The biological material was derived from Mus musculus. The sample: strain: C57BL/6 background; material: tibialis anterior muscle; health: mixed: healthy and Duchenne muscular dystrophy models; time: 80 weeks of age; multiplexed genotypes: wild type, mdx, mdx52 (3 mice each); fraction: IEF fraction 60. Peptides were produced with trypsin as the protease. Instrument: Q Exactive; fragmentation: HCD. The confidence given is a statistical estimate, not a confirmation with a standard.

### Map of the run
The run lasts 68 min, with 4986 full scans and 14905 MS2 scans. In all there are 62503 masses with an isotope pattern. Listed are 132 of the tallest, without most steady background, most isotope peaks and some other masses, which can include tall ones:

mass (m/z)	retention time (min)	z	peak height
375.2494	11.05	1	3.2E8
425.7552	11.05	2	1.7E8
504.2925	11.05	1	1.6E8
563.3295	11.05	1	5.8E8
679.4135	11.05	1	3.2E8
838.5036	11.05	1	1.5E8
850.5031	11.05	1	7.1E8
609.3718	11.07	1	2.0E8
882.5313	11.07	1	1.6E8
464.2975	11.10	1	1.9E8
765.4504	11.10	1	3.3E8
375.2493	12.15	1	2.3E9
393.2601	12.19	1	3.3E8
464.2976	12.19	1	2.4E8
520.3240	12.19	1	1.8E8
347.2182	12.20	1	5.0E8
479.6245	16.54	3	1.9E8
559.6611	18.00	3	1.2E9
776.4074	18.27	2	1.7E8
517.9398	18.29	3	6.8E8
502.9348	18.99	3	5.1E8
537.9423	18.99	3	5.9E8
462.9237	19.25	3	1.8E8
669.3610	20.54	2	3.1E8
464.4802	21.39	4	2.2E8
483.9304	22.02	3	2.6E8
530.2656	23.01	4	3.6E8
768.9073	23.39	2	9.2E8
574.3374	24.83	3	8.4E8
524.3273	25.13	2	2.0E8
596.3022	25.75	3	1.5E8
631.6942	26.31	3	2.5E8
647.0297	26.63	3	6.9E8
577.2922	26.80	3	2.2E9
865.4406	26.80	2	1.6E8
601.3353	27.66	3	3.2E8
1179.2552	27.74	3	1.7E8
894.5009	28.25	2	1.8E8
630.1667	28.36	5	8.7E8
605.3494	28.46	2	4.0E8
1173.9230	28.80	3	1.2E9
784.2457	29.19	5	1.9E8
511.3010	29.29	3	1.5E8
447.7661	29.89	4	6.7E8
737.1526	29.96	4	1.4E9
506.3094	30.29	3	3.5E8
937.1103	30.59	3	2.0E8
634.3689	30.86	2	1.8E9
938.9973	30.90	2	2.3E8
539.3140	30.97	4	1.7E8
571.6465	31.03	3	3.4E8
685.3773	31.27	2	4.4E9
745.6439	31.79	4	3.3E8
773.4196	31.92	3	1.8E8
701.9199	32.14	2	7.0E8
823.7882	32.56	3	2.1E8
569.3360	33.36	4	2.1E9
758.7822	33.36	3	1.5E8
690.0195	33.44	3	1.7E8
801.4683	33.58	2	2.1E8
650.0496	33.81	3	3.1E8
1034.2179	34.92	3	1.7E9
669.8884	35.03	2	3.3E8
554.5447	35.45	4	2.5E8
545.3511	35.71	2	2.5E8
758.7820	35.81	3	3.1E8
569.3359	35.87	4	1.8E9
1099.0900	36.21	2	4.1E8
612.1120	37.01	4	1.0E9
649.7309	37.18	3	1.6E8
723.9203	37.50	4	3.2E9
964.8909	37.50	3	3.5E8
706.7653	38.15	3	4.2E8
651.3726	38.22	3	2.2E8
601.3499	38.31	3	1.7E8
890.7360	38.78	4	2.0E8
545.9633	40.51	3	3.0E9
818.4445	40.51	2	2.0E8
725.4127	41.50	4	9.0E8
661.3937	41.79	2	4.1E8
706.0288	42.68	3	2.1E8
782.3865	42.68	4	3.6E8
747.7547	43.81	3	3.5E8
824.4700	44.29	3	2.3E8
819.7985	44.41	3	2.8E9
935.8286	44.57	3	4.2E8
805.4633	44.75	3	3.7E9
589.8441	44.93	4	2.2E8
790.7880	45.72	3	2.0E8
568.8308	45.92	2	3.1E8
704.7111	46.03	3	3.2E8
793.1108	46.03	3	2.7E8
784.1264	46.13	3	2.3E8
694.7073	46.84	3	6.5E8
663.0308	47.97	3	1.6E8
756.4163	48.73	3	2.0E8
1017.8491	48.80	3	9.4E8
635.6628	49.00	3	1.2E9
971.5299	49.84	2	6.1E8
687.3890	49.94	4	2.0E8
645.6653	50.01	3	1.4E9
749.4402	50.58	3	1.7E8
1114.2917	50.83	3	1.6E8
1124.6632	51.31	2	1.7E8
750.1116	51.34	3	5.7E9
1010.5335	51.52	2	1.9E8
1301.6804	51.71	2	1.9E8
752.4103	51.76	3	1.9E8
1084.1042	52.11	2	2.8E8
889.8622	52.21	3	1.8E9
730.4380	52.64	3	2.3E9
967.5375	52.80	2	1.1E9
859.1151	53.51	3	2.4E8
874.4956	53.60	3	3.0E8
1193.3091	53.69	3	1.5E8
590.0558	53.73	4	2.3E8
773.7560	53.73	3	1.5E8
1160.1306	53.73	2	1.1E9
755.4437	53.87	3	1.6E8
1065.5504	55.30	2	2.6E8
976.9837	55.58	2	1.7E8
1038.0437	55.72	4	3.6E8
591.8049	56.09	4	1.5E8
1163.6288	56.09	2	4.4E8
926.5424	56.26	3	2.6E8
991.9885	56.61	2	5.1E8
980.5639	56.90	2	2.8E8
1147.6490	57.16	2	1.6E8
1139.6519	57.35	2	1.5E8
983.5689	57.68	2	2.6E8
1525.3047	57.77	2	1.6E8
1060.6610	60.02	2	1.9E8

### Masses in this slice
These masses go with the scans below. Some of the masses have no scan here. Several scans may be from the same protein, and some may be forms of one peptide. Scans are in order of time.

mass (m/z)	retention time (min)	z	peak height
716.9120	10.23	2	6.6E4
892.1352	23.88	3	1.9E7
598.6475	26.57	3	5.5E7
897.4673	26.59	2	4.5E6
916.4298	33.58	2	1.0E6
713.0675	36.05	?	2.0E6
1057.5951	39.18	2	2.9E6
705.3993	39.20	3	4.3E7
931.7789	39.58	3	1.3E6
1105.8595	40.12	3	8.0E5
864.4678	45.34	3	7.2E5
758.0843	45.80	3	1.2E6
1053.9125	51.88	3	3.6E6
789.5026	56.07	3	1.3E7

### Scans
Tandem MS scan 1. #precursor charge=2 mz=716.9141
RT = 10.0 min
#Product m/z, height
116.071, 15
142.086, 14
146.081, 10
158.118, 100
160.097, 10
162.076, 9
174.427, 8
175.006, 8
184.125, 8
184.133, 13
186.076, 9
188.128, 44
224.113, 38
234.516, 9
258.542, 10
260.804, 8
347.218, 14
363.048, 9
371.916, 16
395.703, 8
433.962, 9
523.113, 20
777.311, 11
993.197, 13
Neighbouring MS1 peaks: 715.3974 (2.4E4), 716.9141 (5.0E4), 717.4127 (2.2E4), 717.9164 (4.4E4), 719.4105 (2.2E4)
Fragment annotation: -
Sequences that fit: no reliable match

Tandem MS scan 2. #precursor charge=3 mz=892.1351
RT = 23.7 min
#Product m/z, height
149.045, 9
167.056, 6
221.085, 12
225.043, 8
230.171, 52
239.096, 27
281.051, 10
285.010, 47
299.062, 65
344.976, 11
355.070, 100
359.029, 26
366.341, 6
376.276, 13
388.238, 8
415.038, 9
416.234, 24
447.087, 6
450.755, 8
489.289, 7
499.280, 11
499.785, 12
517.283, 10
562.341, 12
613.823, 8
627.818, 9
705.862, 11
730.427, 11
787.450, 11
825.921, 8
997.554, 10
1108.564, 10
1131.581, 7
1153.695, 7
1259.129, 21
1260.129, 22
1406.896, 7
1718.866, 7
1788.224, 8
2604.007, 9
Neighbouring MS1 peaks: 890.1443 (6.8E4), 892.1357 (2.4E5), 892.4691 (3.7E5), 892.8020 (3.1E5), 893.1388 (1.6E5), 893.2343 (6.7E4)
Fragment annotation:
230.17 → tag ion
376.28 → y1
388.24 → a2
416.23 → b2
450.76 → y7 2+
489.29 → a3
499.28 → y8 2+
499.79 → y8 2+ isotope
517.28 → b3
562.34 → y3
627.82 → b11 2+
705.86 → b13 2+
730.43 → y5
787.45 → y6
997.55 → y8
1108.56 → b10-NH3
Sequences that fit: {"(+229.16)-GETGPAGRP(+15.99)GEVGPP(+15.99)GPP(+15.99)GPAGEK(+229.16)": "35%"}
Source protein: Collagen alpha-1(I) chain (Col1a1, P11087), if the peptide is right

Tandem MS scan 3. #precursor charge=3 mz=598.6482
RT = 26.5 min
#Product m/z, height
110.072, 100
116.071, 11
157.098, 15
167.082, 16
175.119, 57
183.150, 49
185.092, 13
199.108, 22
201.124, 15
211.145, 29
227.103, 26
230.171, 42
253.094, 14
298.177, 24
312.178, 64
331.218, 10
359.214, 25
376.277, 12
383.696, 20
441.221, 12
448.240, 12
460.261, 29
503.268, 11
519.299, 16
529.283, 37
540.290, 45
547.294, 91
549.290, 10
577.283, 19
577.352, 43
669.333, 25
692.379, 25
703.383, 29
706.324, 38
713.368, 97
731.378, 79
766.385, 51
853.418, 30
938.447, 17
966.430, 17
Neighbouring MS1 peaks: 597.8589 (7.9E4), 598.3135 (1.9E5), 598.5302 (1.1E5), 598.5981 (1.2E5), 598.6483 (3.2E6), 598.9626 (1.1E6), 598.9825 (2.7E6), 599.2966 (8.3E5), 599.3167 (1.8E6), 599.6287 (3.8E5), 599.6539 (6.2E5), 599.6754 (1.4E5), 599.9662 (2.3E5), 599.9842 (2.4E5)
Fragment annotation:
110.07 → immonium H
157.10 → int SP-CO
167.08 → int SP-H2O
175.12 → y1
183.15 → int PL-CO
185.09 → int SP
199.11 → int PE-CO
201.12 → int LS
211.15 → int PL
227.10 → int PE
230.17 → tag ion
298.18 → int SPL
312.18 → y2
331.22 → a1
359.21 → b1
383.70 → y6 2+
441.22 → y3
460.26 → b2
519.30 → a3
529.28 → b3-H2O
540.29 → y4
547.29 → b3
669.33 → y5
703.38 → a5
713.37 → b5-H2O
731.38 → b5
766.39 → y6
853.42 → y7
Sequences that fit: {"(+229.16)-ETSPSPLSPEVEHR": "99%"}
Source protein: Cardiomyopathy-associated protein 5 (Cmya5, Q70KF4)

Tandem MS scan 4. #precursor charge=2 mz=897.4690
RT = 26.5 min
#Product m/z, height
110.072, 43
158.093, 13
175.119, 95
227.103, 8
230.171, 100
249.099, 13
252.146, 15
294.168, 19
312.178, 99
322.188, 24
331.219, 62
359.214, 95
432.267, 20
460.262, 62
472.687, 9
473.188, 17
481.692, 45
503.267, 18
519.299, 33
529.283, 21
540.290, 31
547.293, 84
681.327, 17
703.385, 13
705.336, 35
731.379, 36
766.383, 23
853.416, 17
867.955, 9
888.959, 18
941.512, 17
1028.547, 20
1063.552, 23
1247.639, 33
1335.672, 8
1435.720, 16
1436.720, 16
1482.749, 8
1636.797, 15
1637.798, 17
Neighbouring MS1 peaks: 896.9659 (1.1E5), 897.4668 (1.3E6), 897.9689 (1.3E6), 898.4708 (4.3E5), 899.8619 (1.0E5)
Same neutral mass as scan 3, in a different charge state and at about the same time. The peaks in common include scan 3's b2, b3, b5, y1, y2, y4, y6 and y7.
Fragment annotation:
110.07 → immonium H
158.09 → y1-NH3
175.12 → y1
227.10 → int PE
230.17 → tag ion
294.17 → y2-H2O
312.18 → y2
331.22 → a1
359.21 → b1
432.27 → a2
460.26 → b2
519.30 → a3
529.28 → b3-H2O
540.29 → y4
547.29 → b3
703.39 → a5
731.38 → b5
766.38 → y6
853.42 → y7
888.96 → p-NH3 2+
941.51 → b7
1028.55 → b8
1063.55 → y9
1247.64 → y11
1435.72 → y13
1436.72 → y13 isotope
1482.75 → b12
Sequences that fit: {"(+229.16)-ETSPSPLSPEVEHR": "99%"}
Source protein: Cardiomyopathy-associated protein 5 (Cmya5, Q70KF4)

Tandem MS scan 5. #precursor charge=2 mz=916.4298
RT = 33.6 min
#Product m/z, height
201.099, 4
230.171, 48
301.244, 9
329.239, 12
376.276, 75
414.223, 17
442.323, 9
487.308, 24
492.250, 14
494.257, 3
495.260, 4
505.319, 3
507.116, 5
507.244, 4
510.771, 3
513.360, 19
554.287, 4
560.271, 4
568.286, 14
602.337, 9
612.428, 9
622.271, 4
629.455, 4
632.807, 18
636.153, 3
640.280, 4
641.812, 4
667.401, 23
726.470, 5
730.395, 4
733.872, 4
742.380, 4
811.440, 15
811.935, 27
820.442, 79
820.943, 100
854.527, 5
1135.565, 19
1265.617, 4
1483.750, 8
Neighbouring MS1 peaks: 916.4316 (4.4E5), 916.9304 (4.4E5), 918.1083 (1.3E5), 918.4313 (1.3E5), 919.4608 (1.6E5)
Fragment annotation: -
Sequences that fit: not identified

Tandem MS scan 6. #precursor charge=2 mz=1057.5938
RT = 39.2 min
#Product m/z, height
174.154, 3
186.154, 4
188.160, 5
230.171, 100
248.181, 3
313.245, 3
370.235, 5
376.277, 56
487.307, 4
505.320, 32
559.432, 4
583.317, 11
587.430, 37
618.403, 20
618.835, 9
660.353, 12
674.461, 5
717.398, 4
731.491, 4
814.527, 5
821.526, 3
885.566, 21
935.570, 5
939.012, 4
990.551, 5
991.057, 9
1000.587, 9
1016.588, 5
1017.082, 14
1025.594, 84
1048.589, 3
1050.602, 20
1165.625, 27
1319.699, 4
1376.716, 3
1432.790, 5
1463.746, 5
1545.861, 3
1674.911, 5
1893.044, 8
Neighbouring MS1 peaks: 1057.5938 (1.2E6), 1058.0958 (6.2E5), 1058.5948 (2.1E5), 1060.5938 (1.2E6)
Fragment annotation:
230.17 → tag ion
376.28 → y1
487.31 → y2-H2O
505.32 → y2
559.43 → a1
583.32 → b6 2+
587.43 → b1
618.40 → y3
618.84 → b7 2+
674.46 → b2
731.49 → y4
814.53 → y5-CH4SO
821.53 → b3
885.57 → y6-CH4SO
935.57 → b4
1000.59 → y7-CH4SO
1025.59 → p-CH4SO 2+
1048.59 → p-H2O 2+
1050.60 → b5
1165.63 → b6
1319.70 → b8-CH4SO
1432.79 → b9-CH4SO
1545.86 → b10-CH4SO
1674.91 → b11-CH4SO
Sequences that fit: {"(+229.16)-K(+229.16)SFNDDAM(+15.99)LIEK(+229.16)": "99%"}
Source protein: Methylcrotonoyl-CoA carboxylase subunit alpha, mitochondrial (Mccc1, Q99MR8)

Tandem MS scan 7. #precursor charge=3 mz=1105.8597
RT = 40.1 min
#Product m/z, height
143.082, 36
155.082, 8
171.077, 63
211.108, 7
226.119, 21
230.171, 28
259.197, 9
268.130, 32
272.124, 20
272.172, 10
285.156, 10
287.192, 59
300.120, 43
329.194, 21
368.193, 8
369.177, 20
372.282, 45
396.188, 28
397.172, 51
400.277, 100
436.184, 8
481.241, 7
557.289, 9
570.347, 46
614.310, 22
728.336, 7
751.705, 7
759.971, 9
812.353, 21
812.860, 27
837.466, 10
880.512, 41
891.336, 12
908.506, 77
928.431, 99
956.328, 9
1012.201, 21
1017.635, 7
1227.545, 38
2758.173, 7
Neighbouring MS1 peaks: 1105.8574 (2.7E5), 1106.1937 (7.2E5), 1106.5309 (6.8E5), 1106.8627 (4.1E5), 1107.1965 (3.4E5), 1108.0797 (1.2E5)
Fragment annotation:
143.08 → int P(+15.99)G-CO
155.08 → int PG
171.08 → int P(+15.99)G
211.11 → int P(+15.99)P
226.12 → int PQ
230.17 → tag ion
259.20 → a1
268.13 → int GP(+15.99)P
272.17 → y2
287.19 → b1
300.12 → int P(+15.99)GE
329.19 → y3
372.28 → a2
396.19 → int P(+15.99)GPQ
397.17 → int PP(+15.99)GE
400.28 → b2
557.29 → y5
570.35 → b4
614.31 → y6
812.35 → y17 2+
812.86 → y17 2+ isotope
837.47 → b7
880.51 → a8
908.51 → b8
928.43 → y10
1227.55 → y13
Sequences that fit: {"(+229.16)-GLP(+15.99)GP(+15.99)PGAP(+15.99)GPQGFQGPP(+15.99)GEP(+15.99)GEP(+15.99)GGSGPMGPR": "20%", "(+229.16)-GLP(+15.99)GPP(+15.99)GAP(+15.99)GPQGFQGP(+15.99)PGEP(+15.99)GEP(+15.99)GGSGPMGPR": "20%"}
Positional isomers that this scan does not fully resolve.
Source protein: Collagen alpha-1(I) chain (Col1a1, P11087), if the peptide is right

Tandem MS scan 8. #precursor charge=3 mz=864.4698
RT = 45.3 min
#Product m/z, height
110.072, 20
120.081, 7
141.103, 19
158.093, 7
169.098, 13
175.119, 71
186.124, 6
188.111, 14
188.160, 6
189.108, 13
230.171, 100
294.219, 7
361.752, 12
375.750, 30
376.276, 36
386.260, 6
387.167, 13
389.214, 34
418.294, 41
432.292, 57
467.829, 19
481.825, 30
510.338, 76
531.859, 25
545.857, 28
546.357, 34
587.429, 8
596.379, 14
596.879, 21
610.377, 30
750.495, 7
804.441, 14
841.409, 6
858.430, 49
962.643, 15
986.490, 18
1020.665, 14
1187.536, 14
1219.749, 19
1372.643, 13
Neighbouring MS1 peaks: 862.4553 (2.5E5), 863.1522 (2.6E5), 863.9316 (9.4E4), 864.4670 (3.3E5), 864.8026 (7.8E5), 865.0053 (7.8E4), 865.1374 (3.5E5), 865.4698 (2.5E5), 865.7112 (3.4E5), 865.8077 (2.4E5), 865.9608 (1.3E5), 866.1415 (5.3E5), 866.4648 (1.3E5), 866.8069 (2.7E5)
Fragment annotation:
141.10 → int PA-CO
158.09 → y1-NH3
169.10 → int PA
175.12 → y1
230.17 → tag ion
294.22 → b1 2+
375.75 → b2 2+
387.17 → int PAW(+31.99)
389.21 → y3
432.29 → b3 2+
481.83 → b4 2+
510.34 → b5 2+
545.86 → b6 2+
546.36 → b6 2+ isotope
587.43 → b1
610.38 → b7 2+
750.50 → b2
841.41 → y8-NH3
858.43 → y8
962.64 → b4
986.49 → y10
1187.54 → y11-NH3
1219.75 → b7
1372.64 → y13
Sequences that fit: {"(+229.16)-K(+229.16)YLVGAEPAW(+31.99)GAPGTVDVDR": "90%"}
Source protein: Mitochondrial-processing peptidase subunit alpha (Pmpca, Q9DC61)

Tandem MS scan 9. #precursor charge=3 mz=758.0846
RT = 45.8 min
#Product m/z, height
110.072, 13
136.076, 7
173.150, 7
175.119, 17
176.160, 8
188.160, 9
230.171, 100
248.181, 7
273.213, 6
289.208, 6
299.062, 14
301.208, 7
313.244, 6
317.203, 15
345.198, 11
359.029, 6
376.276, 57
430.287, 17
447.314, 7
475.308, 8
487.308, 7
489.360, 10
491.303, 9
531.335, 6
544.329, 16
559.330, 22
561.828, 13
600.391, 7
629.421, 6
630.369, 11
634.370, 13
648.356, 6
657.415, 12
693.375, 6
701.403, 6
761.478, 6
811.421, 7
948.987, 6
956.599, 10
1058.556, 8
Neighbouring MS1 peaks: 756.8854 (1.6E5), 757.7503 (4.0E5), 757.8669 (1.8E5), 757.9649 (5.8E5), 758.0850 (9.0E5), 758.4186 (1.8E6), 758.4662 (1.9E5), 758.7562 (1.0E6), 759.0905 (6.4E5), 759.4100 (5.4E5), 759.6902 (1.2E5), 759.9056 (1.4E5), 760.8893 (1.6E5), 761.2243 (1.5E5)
Fragment annotation:
230.17 → tag ion
289.21 → a1
317.20 → b1
376.28 → y1
430.29 → b2
491.30 → y2
544.33 → b3
561.83 → b8 2+
629.42 → a4
657.42 → b4
693.38 → y3
948.99 → b14 2+
Sequences that fit: {"(+229.16)-SINLPRPDNETLW(+15.99)DK(+229.16)": "90%"}
Source protein: Phosphorylase b kinase regulatory subunit beta (Phkb, Q7TSH2)

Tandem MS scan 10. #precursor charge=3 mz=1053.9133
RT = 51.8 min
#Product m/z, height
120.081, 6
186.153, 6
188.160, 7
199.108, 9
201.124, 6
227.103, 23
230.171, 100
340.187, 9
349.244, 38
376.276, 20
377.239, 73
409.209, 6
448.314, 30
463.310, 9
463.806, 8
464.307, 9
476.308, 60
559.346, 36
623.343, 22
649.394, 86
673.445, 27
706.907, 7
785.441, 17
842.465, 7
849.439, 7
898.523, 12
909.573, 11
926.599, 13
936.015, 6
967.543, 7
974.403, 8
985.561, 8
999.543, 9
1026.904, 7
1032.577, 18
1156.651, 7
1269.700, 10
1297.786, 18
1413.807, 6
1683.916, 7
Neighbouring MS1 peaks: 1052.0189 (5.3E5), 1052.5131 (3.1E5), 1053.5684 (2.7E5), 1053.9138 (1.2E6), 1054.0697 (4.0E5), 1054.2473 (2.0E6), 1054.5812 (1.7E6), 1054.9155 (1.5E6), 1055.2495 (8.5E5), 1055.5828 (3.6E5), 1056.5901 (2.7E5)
Fragment annotation:
120.08 → immonium F
199.11 → int PE-CO
201.12 → int LS
227.10 → int PE
230.17 → tag ion
340.19 → int PEL
349.24 → a1
376.28 → y1
377.24 → b1
448.31 → a2
463.31 → y2
463.81 → y6 2+
464.31 → y6 2+ isotope
476.31 → b2
559.35 → b3-CH4SO
623.34 → b3
649.39 → y10 2+
673.45 → y4
706.91 → y11 2+
785.44 → b5-CH4SO
842.47 → y14 2+
849.44 → b5
898.52 → b6-CH4SO
909.57 → y6-NH3
926.60 → y6
985.56 → b7-CH4SO
999.54 → y18 2+
1032.58 → p-CH4SO 3+
1297.79 → y10
1683.92 → y14
Sequences that fit: {"(+229.16)-FVM(+15.99)PELSLGASVAAEDGSVQPRPLSK(+229.16)": "90%"}
Source protein: a variant or close relative of Cardiomyopathy-associated protein 5 (Cmya5, Q70KF4)

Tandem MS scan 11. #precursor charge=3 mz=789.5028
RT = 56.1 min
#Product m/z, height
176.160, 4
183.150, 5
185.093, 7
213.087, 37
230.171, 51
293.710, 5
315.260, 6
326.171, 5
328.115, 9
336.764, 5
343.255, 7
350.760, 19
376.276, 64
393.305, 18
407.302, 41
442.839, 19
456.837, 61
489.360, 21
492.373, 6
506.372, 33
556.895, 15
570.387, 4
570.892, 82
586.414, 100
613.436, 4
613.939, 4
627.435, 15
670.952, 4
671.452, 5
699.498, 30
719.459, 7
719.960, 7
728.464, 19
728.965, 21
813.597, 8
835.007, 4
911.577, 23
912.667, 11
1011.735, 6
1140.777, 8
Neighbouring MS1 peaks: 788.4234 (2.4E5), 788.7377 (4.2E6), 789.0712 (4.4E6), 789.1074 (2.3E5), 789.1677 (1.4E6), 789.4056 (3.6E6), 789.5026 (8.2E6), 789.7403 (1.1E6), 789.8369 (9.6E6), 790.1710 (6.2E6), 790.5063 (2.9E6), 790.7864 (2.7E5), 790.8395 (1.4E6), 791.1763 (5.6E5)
Fragment annotation:
185.09 → int DP-CO
213.09 → int DP
230.17 → tag ion
293.71 → y3 2+
315.26 → a1
326.17 → int PDL
328.12 → int DPD
343.26 → b1
350.76 → b2 2+
376.28 → y1
407.30 → b3 2+
456.84 → b4 2+
489.36 → y2
506.37 → b5 2+
570.89 → b6 2+
586.41 → y3
627.44 → b7 2+
670.95 → b8 2+
671.45 → b8 2+ isotope
699.50 → y4
719.46 → b9-H2O 2+
719.96 → b9-H2O 2+ isotope
728.46 → b9 2+
728.97 → b9 2+ isotope
813.60 → b3
911.58 → y6
912.67 → b4
1011.74 → b5
1140.78 → b6
Sequences that fit: {"(+229.16)-IK(+229.16)LVVEISDPDLPLK(+229.16)": "99%"}
Source protein: Myosin-binding protein C, fast-type (Mybpc2, Q5XKE0)

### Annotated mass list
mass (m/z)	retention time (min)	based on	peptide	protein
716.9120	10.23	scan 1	unknown	-
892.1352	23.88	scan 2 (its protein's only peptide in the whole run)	(+229.16)-GETGPAGRP(+15.99)GEVGPP(+15.99)GPP(+15.99)GPAGEK(+229.16) (only a guess)	Col1a1, if the peptide is right (rests on one peptide)
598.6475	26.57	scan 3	(+229.16)-ETSPSPLSPEVEHR	Cmya5
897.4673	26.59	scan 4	(+229.16)-ETSPSPLSPEVEHR	Cmya5
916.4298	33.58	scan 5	unknown	-
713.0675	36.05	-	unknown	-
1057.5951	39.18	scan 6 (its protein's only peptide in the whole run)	(+229.16)-K(+229.16)SFNDDAM(+15.99)LIEK(+229.16)	Mccc1 (rests on one peptide)
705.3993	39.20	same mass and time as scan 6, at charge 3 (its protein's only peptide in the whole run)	(+229.16)-K(+229.16)SFNDDAM(+15.99)LIEK(+229.16)	Mccc1 (rests on one peptide)
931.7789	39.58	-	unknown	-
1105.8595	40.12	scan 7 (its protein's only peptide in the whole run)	(+229.16)-GLP(+15.99)GP(+15.99)PGAP(+15.99)GPQGFQGPP(+15.99)GEP(+15.99)GEP(+15.99)GGSGPMGPR (only a guess)	Col1a1, if the peptide is right (rests on one peptide)
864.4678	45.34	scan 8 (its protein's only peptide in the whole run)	(+229.16)-K(+229.16)YLVGAEPAW(+31.99)GAPGTVDVDR	Pmpca (rests on one peptide)
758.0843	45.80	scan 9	(+229.16)-SINLPRPDNETLW(+15.99)DK(+229.16)	Phkb
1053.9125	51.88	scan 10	(+229.16)-FVM(+15.99)PELSLGASVAAEDGSVQPRPLSK(+229.16)	a variant or close relative of Cmya5
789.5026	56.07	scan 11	(+229.16)-IK(+229.16)LVVEISDPDLPLK(+229.16)	Mybpc2

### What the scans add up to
- Scans 3, 4 and 10: 2 peptides of Cardiomyopathy-associated protein 5 (Cmya5, Q70KF4) or of its close relatives.